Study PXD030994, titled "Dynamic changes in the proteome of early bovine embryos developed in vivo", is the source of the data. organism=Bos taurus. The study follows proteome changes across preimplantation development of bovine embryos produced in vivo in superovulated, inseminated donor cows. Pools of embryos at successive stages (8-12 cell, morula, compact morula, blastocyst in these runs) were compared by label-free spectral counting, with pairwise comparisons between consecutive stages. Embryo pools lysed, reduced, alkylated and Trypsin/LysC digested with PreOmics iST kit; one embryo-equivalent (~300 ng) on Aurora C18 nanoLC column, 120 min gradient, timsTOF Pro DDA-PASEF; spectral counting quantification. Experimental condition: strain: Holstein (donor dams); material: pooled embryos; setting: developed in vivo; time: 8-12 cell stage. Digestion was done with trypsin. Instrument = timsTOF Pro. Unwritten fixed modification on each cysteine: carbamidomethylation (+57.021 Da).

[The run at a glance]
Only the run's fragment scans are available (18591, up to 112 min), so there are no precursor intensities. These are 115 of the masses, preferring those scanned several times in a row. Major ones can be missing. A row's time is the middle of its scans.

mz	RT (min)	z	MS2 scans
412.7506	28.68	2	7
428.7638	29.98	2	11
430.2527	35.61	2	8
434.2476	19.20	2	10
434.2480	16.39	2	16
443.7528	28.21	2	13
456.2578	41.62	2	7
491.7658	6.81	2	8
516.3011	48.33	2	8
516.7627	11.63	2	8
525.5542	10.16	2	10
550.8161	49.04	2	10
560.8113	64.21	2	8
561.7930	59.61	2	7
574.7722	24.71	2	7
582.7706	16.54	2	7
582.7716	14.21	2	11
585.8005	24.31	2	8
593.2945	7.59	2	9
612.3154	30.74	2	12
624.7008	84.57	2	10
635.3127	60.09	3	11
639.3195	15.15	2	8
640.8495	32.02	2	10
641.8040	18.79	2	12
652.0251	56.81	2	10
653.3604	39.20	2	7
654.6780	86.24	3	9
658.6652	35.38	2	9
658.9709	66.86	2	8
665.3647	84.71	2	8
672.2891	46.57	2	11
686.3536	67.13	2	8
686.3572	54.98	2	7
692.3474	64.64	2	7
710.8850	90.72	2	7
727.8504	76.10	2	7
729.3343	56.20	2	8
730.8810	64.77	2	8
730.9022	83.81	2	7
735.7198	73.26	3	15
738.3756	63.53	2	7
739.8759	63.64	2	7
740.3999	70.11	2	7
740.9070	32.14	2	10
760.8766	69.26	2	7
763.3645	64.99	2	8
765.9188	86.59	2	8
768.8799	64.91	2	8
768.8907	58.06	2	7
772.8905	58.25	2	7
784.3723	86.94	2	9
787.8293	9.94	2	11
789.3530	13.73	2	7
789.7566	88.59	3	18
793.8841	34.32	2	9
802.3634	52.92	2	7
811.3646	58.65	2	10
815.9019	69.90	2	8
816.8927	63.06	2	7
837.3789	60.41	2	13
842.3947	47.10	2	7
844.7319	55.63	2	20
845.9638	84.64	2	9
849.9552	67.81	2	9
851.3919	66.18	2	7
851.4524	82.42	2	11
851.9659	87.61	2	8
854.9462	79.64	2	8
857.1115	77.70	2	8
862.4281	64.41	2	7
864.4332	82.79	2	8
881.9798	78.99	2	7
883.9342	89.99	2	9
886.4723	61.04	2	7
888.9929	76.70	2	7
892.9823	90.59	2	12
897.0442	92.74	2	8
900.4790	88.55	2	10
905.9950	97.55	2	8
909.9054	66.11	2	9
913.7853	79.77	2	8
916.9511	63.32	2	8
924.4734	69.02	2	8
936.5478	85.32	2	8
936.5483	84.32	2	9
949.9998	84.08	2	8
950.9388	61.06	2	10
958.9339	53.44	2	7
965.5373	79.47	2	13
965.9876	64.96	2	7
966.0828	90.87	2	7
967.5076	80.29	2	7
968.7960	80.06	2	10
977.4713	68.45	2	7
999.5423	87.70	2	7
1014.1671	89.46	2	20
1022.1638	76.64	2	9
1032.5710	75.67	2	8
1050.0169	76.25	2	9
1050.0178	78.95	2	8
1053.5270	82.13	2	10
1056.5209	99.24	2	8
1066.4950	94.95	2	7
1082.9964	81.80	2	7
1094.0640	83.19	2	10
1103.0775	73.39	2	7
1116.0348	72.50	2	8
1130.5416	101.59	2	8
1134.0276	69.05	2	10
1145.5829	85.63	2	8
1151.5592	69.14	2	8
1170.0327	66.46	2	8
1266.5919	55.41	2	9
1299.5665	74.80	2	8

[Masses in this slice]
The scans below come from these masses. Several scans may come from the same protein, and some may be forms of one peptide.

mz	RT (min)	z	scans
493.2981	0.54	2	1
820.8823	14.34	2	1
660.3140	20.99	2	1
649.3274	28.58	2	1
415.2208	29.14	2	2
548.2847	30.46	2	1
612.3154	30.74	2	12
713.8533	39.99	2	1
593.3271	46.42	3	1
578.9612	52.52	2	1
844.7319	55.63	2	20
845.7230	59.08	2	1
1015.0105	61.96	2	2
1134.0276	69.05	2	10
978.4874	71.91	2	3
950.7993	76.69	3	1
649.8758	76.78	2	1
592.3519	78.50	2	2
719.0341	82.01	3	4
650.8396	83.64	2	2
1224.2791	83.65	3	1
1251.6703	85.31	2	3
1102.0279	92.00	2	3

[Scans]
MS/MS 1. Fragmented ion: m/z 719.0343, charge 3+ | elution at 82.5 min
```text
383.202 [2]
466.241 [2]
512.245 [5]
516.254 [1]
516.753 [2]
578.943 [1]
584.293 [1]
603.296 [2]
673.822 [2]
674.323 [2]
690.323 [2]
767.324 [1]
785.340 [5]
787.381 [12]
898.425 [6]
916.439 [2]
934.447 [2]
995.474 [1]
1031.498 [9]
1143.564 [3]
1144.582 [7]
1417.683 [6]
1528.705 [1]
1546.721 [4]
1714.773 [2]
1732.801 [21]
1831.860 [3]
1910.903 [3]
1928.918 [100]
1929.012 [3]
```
Rank 1: LIPVWEASDLPFPSHYQR, near certain, 99%
Protein: Zona pellucida sperm-binding protein 4 (ZP4, Q9BH11)
Explained peaks: {"y3": 466.241, "int. PVWE": 512.245, "y8++": 516.254, "y4": 603.296, "y11++": 673.822, "y11++ isotope": 674.323, "y5": 690.323, "y6": 787.381, "y15++": 916.439, "y7": 934.447, "y8": 1031.498, "y9": 1144.582, "y12": 1417.683, "y13-H2O": 1528.705, "y13": 1546.721, "y14-H2O": 1714.773, "y14": 1732.801, "y15": 1831.860, "y16-H2O": 1910.903, "y16": 1928.918}

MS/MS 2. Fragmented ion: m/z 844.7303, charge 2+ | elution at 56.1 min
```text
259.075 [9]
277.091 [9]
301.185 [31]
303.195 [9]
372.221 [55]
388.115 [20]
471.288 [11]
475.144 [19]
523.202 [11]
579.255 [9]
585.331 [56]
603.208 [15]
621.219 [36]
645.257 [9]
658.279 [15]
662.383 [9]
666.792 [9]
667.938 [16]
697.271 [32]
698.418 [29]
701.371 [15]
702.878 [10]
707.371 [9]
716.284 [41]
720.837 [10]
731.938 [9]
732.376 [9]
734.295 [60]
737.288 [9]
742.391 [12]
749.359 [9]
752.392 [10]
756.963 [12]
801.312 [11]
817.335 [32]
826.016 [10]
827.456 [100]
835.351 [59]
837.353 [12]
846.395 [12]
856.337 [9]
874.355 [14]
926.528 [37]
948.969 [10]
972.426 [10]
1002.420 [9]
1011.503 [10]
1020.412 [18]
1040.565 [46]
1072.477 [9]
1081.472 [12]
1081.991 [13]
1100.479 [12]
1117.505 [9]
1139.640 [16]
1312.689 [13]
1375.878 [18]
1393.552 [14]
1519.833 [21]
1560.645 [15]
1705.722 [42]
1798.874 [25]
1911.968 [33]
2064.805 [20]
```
Rank 1: unidentified

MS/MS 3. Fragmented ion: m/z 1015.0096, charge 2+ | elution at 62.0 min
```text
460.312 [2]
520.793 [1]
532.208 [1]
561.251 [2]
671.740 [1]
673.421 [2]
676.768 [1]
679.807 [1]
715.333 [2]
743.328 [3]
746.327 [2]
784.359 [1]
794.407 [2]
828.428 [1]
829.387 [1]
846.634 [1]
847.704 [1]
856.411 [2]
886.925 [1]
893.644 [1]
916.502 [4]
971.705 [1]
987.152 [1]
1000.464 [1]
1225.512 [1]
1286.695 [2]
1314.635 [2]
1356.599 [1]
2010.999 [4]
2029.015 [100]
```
Rank 1: IAEEYHLEQQDVNSLLK, very likely, 90%
Protein: NADH dehydrogenase [ubiquinone] 1 alpha subcomplex assembly factor 4 (NDUFAF4, A4FUH5)
Explained peaks: {"y4": 460.312, "y6": 673.421, "a6": 715.333, "b6": 743.328, "b7": 856.411, "y8": 916.502, "y11": 1286.695, "b11": 1356.599, "precursor": 2029.015}

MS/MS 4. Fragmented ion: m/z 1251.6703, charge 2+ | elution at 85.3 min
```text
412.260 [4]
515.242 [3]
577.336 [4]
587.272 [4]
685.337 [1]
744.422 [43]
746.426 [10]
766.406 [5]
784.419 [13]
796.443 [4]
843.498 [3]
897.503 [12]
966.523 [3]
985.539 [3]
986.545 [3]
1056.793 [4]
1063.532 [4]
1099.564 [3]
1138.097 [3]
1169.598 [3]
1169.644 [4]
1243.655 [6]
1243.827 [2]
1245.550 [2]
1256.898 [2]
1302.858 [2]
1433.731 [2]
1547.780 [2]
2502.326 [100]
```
Rank 1: VQETGGIVISNAYVDLVPASAISAK, very likely, 90%
Protein: Peroxisomal multifunctional enzyme type 2 (HSD17B4, A0AAA9TEQ9)
Explained peaks: {"b5": 515.242, "y12-NH3++": 577.336, "y8": 744.422, "b8-H2O": 766.406, "b8": 784.419, "y9": 843.498, "b9": 897.503, "b10-H2O": 966.523, "y20-H2O++": 985.539, "y23++": 1138.097, "b12": 1169.598, "precursor": 2502.326}

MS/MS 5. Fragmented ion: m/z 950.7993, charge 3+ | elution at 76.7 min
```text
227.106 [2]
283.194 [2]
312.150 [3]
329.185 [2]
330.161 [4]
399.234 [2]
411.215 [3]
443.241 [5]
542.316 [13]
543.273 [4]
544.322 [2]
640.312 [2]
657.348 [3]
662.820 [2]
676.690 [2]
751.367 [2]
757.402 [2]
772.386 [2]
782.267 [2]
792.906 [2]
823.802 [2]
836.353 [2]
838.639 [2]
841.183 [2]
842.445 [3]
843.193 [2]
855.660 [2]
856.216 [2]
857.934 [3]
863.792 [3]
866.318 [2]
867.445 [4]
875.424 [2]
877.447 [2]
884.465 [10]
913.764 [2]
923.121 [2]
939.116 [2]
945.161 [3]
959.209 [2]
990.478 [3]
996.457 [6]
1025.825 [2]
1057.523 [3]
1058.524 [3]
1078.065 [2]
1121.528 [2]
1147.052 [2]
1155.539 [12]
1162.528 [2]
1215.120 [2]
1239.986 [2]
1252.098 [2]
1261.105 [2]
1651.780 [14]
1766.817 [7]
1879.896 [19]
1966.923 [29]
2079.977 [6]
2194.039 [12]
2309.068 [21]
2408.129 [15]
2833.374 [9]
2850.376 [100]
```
Rank 1: LDTLVDNLSIDPSSGDVLVGCHPNGQK, very likely, 90%
Protein: Serum paraoxonase/arylesterase 2 (PON2, Q58DS7)
Explained peaks: {"b3-H2O": 312.150, "b3": 330.161, "b4": 443.241, "b5": 542.316, "b6": 657.348, "b8-NH3": 867.445, "b8": 884.465, "y9": 996.457, "y24-H2O++": 1252.098, "y24++": 1261.105, "y16": 1651.780, "y17": 1766.817, "y18": 1879.896, "y19": 1966.923, "y20": 2079.977, "y21": 2194.039, "y22": 2309.068, "y23": 2408.129, "precursor": 2850.376}

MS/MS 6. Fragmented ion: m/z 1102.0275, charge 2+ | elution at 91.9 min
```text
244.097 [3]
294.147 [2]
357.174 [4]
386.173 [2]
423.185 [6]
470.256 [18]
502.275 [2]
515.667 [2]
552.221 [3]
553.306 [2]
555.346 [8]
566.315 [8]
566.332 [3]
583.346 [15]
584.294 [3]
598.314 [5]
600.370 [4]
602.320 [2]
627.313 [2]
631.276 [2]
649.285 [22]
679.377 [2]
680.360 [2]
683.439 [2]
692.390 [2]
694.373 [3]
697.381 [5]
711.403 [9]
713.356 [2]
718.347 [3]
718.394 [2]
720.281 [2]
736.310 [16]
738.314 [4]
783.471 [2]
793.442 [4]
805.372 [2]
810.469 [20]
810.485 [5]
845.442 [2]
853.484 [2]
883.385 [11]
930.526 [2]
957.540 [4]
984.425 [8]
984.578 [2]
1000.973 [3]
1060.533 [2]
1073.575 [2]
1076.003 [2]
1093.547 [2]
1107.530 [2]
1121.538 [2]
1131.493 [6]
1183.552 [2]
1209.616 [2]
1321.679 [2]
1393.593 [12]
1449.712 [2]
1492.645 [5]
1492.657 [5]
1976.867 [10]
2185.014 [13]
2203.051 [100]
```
Rank 1: ILENIQVFDFTFSPEEM[Oxidation]K, near certain, 99%
Protein: Aldo-keto reductase family 1 member A1 (AKR1A1, Q3ZCJ2)
Explained peaks: {"y2": 294.147, "int. LEN": 357.174, "y3": 423.185, "b4": 470.256, "y4": 552.221, "a5": 555.346, "b5-NH3": 566.315, "b5": 583.346, "y5-H2O": 631.276, "y5": 649.285, "b6-NH3": 694.373, "b6": 711.403, "y6": 736.310, "y12-NH3++": 738.314, "b7-NH3": 793.442, "b7": 810.469, "y7": 883.385, "b8": 957.540, "y8": 984.425, "y9": 1131.493, "y11": 1393.593, "b12-H2O": 1449.712, "y12": 1492.657, "y16": 1976.867, "precursor": 2203.051}

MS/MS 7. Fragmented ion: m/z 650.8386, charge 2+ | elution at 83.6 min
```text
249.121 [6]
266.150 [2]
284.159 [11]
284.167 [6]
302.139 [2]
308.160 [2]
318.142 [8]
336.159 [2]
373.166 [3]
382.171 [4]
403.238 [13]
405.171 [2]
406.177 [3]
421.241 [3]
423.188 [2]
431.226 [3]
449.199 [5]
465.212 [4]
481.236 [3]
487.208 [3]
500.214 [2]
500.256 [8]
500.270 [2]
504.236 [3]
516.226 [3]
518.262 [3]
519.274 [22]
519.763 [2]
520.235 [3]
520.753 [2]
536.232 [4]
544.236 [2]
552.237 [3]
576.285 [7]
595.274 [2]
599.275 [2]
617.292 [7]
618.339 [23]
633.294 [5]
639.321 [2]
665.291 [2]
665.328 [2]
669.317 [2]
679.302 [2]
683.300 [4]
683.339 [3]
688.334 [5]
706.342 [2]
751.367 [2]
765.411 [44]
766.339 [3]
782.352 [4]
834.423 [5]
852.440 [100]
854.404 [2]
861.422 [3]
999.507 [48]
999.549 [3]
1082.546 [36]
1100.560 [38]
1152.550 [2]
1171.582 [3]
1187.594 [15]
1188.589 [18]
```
Rank 1: ISTFSFVDSVAK, near certain, 99%
Protein: Zona pellucida sperm-binding protein 4 (ZP4, Q9BH11)
Explained peaks: {"int. TF": 249.121, "b3-H2O": 284.159, "int. FSF": 382.171, "b4-H2O": 431.226, "int. SFVD": 449.199, "y9++": 500.256, "b5-H2O": 518.262, "y5": 519.274, "y6": 618.339, "b6-H2O": 665.328, "b6": 683.339, "y7": 765.411, "y8-H2O": 834.423, "y8": 852.440, "y9": 999.507, "y10-H2O": 1082.546, "y10": 1100.560, "y11": 1187.594, "y11 isotope": 1188.589}

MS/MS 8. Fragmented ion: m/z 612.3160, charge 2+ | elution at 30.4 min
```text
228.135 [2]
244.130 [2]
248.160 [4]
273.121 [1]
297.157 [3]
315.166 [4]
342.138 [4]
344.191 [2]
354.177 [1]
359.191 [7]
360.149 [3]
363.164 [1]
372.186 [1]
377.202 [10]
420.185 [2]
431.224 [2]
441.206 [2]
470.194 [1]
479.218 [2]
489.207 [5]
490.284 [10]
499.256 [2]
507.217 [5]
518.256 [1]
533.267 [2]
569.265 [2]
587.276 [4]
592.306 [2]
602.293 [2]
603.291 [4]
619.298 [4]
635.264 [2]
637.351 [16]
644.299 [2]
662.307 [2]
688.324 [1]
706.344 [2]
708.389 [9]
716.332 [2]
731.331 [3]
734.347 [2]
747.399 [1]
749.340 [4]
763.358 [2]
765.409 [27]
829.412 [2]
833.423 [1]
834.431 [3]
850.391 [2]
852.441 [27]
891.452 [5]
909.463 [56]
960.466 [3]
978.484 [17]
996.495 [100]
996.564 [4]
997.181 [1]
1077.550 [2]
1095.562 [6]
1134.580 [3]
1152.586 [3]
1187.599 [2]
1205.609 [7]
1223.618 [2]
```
Rank 1: AGVSGSGAFIETK, near certain, 99%
Protein: Zona pellucida sperm-binding protein 4 (ZP4, Q9BH11)
Explained peaks: {"b3": 228.135, "int. GVS": 244.130, "y2": 248.160, "int. GSGA": 273.121, "b4-H2O": 297.157, "b4": 315.166, "a5": 344.191, "b5-H2O": 354.177, "y3-H2O": 359.191, "int. SGAF": 363.164, "b5": 372.186, "y3": 377.202, "b6-H2O": 441.206, "y4": 490.284, "b8-H2O": 569.265, "b8": 587.276, "y5": 637.351, "a9": 706.344, "y6": 708.389, "b9-H2O": 716.332, "b9": 734.347, "y7-H2O": 747.399, "y7": 765.409, "b10-H2O": 829.412, "y8-H2O": 834.431, "y8": 852.441, "y9-H2O": 891.452, "y9": 909.463, "y10-H2O": 978.484, "y10": 996.495, "y11-H2O": 1077.550, "y11": 1095.562, "y12-H2O": 1134.580, "y12": 1152.586, "precursor": 1223.618}

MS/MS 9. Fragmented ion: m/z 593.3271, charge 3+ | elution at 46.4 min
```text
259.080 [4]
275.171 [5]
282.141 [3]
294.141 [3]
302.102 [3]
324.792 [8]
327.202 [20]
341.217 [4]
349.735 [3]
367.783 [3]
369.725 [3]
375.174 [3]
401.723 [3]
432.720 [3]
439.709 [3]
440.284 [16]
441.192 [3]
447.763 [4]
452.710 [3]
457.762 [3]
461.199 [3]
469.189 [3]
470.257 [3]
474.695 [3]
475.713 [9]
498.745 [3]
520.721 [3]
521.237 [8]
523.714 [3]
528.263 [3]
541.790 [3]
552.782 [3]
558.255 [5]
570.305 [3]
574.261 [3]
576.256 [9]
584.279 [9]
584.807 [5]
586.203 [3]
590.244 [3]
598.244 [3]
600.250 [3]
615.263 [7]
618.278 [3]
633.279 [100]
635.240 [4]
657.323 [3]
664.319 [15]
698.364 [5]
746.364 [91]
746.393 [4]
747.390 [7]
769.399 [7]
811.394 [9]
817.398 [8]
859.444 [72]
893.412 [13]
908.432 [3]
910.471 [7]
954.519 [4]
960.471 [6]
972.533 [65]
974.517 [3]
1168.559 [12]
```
Rank 1: no confident match

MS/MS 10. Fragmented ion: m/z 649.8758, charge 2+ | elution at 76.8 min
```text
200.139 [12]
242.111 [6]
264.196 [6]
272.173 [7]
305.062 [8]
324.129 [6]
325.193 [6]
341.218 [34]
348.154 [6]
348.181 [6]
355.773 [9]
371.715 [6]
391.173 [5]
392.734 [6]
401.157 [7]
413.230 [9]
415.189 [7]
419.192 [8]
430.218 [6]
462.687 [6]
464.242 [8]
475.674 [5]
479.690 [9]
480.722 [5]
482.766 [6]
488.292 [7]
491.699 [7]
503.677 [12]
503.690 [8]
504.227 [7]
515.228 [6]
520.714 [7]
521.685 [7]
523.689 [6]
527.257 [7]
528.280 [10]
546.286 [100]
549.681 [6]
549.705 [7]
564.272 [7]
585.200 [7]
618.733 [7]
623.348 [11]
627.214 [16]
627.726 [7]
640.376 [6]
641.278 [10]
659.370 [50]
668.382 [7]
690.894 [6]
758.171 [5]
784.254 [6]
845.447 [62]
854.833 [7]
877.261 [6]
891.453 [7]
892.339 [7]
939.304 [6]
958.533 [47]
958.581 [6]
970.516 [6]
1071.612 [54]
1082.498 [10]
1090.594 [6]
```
Rank 1: NIIIWLPTGSGK, very likely, 90%
Protein: RNA helicase (DHX58, G3N268)
Explained peaks: {"a2": 200.139, "b3": 341.218, "y6-H2O": 528.280, "y6": 546.286, "b5-NH3": 623.348, "b5": 640.376, "y7": 659.370, "y8": 845.447, "y9": 958.533, "y10": 1071.612}

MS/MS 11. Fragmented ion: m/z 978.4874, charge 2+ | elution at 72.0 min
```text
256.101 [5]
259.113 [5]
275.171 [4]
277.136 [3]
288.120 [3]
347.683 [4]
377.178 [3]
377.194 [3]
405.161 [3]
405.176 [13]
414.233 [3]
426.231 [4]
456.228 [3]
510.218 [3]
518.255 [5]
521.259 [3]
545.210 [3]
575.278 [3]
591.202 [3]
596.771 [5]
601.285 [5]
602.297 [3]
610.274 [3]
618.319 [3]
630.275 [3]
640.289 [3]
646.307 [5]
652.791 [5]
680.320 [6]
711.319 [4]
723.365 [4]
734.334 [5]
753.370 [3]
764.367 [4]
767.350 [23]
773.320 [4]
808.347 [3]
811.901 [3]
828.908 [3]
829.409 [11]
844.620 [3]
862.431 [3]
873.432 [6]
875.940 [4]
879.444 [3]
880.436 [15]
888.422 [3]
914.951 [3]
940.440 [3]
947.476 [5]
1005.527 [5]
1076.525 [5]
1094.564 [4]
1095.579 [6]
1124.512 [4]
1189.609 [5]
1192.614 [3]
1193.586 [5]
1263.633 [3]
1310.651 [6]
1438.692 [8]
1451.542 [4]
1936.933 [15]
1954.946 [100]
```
Rank 1: FQELQSETLISEEFQK, very likely, 90%
Protein: Prostatic acid phosphatase (ACP3, A6H730)
Explained peaks: {"b2-NH3": 259.113, "y2": 275.171, "a3": 377.178, "b3": 405.176, "b4": 518.255, "a5": 618.319, "b5": 646.307, "y5": 680.320, "y6": 767.350, "y7-H2O": 862.431, "y7": 880.436, "b9": 1076.525, "y9": 1094.564, "b10": 1189.609, "y11": 1310.651, "y12": 1438.692}

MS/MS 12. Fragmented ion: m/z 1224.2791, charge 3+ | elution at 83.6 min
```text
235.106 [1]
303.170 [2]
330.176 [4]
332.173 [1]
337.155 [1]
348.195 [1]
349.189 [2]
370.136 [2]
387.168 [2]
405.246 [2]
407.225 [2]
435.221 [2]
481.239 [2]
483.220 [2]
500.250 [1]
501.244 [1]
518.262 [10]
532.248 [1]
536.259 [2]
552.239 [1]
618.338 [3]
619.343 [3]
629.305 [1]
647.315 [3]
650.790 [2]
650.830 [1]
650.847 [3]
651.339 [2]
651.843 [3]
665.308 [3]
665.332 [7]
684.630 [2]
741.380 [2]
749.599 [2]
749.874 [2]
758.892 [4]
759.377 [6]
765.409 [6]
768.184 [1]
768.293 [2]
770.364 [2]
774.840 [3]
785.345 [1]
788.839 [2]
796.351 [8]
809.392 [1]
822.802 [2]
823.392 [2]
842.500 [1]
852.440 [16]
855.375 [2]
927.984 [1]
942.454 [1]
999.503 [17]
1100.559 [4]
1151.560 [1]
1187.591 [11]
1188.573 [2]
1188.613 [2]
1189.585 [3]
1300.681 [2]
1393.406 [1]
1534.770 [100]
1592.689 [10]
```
Relative to scan 7, this peptide measures about 2370.15 Da heavier. Recurring here: that scan's y6, y7, y8, y9, y9++, y10 and y11.
Rank 1: LIPVWEASDLPFPSHYQRFSISTFSFVDSVAK, very likely, 90%
Protein: Zona pellucida sperm-binding protein 4 (ZP4, Q9BH11)
Explained peaks: {"int. FS": 235.106, "int. FSIS": 435.221, "int. FSFV": 481.239, "int. TFSF": 483.220, "y9++": 500.250, "y6": 618.338, "y12++": 650.847, "y14-H2O++": 758.892, "y14-NH3++": 759.377, "y7": 765.409, "y8": 852.440, "y9": 999.503, "y10": 1100.559, "y11": 1187.591, "y12": 1300.681, "y14": 1534.770}

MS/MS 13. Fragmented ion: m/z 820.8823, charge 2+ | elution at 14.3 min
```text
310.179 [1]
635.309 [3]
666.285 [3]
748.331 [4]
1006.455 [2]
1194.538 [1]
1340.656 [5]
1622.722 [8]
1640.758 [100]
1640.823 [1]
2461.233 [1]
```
Rank 1: NADGTIRYDSTHYK, very likely, 90%
Protein: Aldo-keto reductase family 1 member A1 (AKR1A1, Q3ZCJ2)
Explained peaks: {"y2": 310.179, "y5": 635.309, "b9": 1006.455, "b11": 1194.538, "y11": 1340.656, "precursor": 1640.758}

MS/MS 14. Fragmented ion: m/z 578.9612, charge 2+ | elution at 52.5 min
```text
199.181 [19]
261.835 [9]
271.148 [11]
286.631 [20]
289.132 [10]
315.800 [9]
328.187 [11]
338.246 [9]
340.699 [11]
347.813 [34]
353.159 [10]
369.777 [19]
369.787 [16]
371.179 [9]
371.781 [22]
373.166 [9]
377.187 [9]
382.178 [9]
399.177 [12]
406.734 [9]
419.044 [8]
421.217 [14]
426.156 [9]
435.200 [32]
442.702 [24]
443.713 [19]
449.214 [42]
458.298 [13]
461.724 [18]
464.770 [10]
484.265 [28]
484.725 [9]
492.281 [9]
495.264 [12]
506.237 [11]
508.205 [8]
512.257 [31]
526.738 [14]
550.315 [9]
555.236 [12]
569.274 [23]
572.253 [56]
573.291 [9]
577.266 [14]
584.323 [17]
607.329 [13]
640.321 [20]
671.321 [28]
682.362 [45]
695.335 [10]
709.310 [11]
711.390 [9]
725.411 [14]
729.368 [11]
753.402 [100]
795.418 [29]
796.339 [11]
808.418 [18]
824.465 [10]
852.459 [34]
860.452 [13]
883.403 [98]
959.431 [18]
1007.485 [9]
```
Rank 1: none found

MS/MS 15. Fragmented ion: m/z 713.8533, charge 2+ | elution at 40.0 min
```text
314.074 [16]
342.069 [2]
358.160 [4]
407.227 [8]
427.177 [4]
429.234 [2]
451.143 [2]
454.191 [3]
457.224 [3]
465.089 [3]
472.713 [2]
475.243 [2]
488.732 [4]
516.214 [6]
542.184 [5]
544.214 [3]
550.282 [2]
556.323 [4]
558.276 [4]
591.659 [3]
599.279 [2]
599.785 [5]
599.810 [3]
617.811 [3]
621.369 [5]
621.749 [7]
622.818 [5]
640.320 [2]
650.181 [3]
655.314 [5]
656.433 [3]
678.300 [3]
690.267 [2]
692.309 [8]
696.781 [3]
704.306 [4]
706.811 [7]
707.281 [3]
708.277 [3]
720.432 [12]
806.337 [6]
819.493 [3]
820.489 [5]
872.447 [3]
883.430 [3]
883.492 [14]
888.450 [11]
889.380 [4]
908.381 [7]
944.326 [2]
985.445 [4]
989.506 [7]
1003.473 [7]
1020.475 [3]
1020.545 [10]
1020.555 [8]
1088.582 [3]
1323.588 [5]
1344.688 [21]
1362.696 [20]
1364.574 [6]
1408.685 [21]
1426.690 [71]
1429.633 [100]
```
Rank 1: ENYHYVTILM[Oxidation]K, very likely, 90%
Protein: Nucleotide triphosphate diphosphatase NUDT15 (NUDT15, E1B7T3)
Explained peaks: {"y3": 407.227, "b4": 544.214, "b9-H2O++": 558.276, "y5": 621.369, "y10-H2O++": 640.320, "y6-CH4SO": 656.433, "b5": 707.281, "y6": 720.432, "b6": 806.337, "y7-CH4SO": 819.493, "y7": 883.492, "b7-H2O": 889.380, "b8": 1020.475, "y8": 1020.555}

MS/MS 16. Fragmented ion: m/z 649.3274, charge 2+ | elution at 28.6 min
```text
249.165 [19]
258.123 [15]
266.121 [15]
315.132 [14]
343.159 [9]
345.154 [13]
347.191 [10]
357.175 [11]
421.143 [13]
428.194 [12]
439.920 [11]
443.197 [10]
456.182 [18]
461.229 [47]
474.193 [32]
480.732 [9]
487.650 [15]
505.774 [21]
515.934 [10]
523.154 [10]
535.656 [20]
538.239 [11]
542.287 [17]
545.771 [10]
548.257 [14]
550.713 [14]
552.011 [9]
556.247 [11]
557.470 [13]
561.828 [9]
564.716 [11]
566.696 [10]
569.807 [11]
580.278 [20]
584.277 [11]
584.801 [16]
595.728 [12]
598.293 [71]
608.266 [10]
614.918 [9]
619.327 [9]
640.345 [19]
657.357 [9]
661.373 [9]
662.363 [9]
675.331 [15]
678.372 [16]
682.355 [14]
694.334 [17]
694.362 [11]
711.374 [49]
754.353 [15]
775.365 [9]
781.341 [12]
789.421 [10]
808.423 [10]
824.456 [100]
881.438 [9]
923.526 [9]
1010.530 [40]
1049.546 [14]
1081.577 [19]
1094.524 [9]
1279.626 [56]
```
Rank 1: ESAWILHQEGK, near certain, 99%
Protein: Mitochondrial poly(A) polymerase (MTPAP, F1MSM5)
Explained peaks: {"int. AW": 258.123, "int. HQ": 266.121, "int. SAW": 345.154, "y6-H2O++": 347.191, "b4-H2O": 456.182, "y4": 461.229, "b4": 474.193, "y8++": 505.774, "y5-H2O": 580.278, "y10++": 584.801, "y5": 598.293, "b6-H2O": 682.355, "y6-NH3": 694.362, "y6": 711.374, "y7": 824.456, "y8": 1010.530, "y9": 1081.577, "b9": 1094.524}

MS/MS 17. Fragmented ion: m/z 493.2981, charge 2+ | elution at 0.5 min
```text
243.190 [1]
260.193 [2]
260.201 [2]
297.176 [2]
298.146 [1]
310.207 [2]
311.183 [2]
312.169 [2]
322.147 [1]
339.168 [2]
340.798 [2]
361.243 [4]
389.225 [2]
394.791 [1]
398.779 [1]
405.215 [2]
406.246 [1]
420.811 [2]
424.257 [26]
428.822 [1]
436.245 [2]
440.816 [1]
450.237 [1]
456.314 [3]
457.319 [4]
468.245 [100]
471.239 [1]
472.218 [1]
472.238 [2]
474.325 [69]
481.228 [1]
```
Rank 1: unassigned

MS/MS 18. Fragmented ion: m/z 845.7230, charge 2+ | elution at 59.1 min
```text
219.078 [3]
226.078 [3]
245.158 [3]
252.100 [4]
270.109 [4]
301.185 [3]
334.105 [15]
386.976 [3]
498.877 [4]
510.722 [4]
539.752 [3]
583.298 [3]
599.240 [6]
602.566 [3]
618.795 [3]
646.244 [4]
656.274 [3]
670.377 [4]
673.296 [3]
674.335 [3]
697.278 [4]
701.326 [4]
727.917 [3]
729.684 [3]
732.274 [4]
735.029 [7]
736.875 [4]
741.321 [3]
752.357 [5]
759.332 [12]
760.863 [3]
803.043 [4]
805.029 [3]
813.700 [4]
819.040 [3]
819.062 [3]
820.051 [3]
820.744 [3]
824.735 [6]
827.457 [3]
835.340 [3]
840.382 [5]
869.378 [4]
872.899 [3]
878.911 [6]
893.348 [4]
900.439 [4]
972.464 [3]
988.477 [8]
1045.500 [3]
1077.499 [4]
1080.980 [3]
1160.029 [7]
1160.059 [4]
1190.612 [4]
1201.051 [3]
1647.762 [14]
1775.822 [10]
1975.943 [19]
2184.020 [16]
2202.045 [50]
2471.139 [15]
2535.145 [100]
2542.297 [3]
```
Rank 1: unknown

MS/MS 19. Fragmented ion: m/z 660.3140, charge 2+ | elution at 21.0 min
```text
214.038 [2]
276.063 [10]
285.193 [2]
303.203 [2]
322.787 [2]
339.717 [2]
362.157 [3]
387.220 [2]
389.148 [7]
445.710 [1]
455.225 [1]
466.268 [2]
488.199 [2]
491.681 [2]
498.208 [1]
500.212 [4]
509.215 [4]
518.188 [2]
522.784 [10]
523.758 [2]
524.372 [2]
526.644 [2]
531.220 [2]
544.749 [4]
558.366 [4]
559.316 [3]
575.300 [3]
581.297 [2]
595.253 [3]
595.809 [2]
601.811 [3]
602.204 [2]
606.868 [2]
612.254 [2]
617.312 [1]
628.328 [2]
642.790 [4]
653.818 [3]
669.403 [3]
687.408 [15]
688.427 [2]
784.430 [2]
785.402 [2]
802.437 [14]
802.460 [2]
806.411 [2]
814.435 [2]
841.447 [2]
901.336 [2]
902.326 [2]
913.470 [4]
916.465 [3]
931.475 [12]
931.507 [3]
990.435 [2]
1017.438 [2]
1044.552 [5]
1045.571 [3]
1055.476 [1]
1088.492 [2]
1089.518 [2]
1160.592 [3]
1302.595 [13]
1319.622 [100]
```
Rank 1: CDLEDERVVGK, near certain, 99%
Protein: Ras-related protein Rap-1b (RAP1B, P61223) (or a close relative)
Explained peaks: {"b2": 276.063, "y3": 303.203, "b3": 389.148, "b8-H2O++": 500.212, "b8++": 509.215, "b4": 518.188, "y9++": 522.784, "y5": 558.366, "y6-H2O": 669.403, "y6": 687.408, "y7-H2O": 784.430, "y7-NH3": 785.402, "y7": 802.437, "b7-NH3": 901.336, "y8-H2O": 913.470, "y8": 931.475, "y9": 1044.552, "precursor": 1319.622}

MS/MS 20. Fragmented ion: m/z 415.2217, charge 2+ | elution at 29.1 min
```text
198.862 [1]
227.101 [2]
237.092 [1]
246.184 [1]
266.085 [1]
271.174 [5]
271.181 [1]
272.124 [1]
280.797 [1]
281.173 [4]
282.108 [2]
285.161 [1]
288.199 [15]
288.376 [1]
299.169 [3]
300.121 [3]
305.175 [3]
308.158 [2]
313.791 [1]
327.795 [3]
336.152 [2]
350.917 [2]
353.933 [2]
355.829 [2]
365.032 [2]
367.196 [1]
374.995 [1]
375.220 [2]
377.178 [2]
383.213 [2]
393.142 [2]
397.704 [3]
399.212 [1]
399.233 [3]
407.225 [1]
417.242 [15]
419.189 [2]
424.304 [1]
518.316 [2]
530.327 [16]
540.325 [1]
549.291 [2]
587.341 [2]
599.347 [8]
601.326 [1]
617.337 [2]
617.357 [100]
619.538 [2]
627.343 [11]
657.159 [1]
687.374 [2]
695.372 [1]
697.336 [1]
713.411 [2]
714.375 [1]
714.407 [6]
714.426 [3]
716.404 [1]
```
Rank 1: DPSLELR, near certain, 99%
Protein: Zona pellucida sperm-binding protein 4 (ZP4, Q9BH11)
Explained peaks: {"y2-NH3": 271.174, "a3": 272.124, "b3-H2O": 282.108, "y2": 288.199, "b3": 300.121, "y3-H2O": 399.233, "y3": 417.242, "y4": 530.327, "y5-H2O": 599.347, "y5": 617.357, "y6": 714.407}

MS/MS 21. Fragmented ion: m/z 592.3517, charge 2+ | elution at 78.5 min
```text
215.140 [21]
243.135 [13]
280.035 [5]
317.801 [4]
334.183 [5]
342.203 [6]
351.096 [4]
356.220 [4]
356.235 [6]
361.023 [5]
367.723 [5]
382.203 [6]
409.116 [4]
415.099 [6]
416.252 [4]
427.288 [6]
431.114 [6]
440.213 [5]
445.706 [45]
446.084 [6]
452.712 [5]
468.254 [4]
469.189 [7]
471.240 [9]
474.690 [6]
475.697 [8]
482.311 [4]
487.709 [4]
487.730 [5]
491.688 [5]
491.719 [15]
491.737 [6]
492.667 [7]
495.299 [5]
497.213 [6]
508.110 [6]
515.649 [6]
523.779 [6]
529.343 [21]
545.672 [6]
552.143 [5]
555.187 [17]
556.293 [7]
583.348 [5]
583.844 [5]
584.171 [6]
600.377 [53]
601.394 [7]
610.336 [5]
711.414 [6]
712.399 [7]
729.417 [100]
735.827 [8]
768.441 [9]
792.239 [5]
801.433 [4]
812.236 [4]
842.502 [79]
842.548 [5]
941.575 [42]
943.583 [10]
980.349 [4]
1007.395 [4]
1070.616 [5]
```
Rank 1: LEVLEAILQR, near certain, 99%
Protein: RNA helicase (DHX58, G3N268)
Explained peaks: {"a2": 215.140, "b2": 243.135, "b3": 342.203, "int. EVLE": 471.240, "y4": 529.343, "precursor-H2O++": 583.348, "precursor-NH3++": 583.844, "y5": 600.377, "y6-H2O": 711.414, "y6-NH3": 712.399, "y6": 729.417, "b7": 768.441, "y7": 842.502, "y8": 941.575, "y9": 1070.616}

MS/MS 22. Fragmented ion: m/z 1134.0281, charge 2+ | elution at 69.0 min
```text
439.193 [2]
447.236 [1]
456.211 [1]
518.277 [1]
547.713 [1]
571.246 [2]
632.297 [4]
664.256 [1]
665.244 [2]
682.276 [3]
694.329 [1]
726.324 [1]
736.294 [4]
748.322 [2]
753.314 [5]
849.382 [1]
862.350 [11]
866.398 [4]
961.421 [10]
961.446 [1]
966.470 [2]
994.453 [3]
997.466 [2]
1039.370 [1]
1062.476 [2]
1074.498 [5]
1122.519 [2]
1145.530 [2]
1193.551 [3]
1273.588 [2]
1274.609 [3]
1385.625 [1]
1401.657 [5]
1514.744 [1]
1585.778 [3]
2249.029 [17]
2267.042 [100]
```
Rank 1: QFYDQALQQAIVDDDANNAK, near certain, 99%
Protein: CD81 antigen (CD81, Q3ZCD0)
Explained peaks: {"b3": 439.193, "y6": 632.297, "b5-H2O": 664.256, "b5-NH3": 665.244, "b5": 682.276, "b6-NH3": 736.294, "b6": 753.314, "b7-NH3": 849.382, "y8": 862.350, "b7": 866.398, "y9": 961.421, "b8": 994.453, "y10": 1074.498, "b9": 1122.519, "y11": 1145.530, "b10": 1193.551, "y12": 1273.588, "y13": 1401.657, "y14": 1514.744, "y15": 1585.778, "precursor": 2267.042}

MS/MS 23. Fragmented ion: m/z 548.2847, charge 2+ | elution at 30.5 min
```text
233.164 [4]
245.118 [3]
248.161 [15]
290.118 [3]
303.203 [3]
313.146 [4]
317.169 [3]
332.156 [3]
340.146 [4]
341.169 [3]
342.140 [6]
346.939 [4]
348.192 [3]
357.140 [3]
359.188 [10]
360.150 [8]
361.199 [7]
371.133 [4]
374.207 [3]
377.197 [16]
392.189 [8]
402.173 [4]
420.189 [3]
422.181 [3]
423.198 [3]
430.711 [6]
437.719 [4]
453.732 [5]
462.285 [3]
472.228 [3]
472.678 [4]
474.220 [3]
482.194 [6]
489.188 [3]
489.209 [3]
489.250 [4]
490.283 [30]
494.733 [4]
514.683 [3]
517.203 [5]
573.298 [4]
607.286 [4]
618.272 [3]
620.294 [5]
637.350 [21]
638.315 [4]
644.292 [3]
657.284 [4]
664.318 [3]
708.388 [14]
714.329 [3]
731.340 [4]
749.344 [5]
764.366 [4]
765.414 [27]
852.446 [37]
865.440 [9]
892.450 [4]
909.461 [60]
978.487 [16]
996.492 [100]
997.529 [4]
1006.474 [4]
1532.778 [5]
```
Compared with scan 8, this peptide measures about 128.06 Da lighter. Recurring here: that scan's y3, y4, y5, y6, y7, y8, y9 and y10.
Rank 1: VSGSGAFIETK, near certain, 99%
Protein: Zona pellucida sperm-binding protein 4 (ZP4, Q9BH11)
Explained peaks: {"y2": 248.161, "b4-H2O": 313.146, "y3-H2O": 359.188, "y3": 377.197, "y4": 490.283, "y5": 637.350, "y6": 708.388, "y7": 765.414, "y8": 852.446, "y9": 909.461, "y10-H2O": 978.487, "y10": 996.492}

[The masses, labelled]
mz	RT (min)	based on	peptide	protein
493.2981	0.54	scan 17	no label	-
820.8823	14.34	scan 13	NADGTIRYDSTHYK	AKR1A1
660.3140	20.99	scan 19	CDLEDERVVGK	RAP1B (or a close relative)
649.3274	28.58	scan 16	ESAWILHQEGK	MTPAP
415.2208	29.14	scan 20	DPSLELR	ZP4
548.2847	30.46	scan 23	VSGSGAFIETK	ZP4
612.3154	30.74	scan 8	AGVSGSGAFIETK	ZP4
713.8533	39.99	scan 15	ENYHYVTILM[Oxidation]K	NUDT15
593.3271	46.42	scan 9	no label	-
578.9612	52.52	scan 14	no label	-
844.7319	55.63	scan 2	no label	-
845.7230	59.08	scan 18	no label	-
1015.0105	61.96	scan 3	IAEEYHLEQQDVNSLLK	NDUFAF4
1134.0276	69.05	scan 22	QFYDQALQQAIVDDDANNAK	CD81
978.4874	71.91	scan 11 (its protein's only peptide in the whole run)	FQELQSETLISEEFQK	ACP3 (rests on one peptide)
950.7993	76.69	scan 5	LDTLVDNLSIDPSSGDVLVGCHPNGQK	PON2
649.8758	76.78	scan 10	NIIIWLPTGSGK	DHX58
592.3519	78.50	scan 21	LEVLEAILQR	DHX58
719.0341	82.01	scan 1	LIPVWEASDLPFPSHYQR	ZP4
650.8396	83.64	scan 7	ISTFSFVDSVAK	ZP4
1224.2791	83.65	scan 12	LIPVWEASDLPFPSHYQRFSISTFSFVDSVAK	ZP4
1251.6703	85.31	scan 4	VQETGGIVISNAYVDLVPASAISAK	HSD17B4
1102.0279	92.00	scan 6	ILENIQVFDFTFSPEEM[Oxidation]K	AKR1A1

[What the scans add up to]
- Scans 1, 7, 8, 12, 20 and 23: 6 peptides of Zona pellucida sperm-binding protein 4 (ZP4, Q9BH11). These scans cover residues 114-126, 357-363 and 399-430 of its 534 residues.
- Scans 6 and 13: 2 peptides of Aldo-keto reductase family 1 member A1 (AKR1A1, Q3ZCJ2). These scans cover residues 128-141 and 270-287 of its 325 residues.
- Scans 10 and 21: 2 peptides of RNA helicase (DHX58, G3N268). These scans cover residues 19-30 and 351-360 of its 680 residues.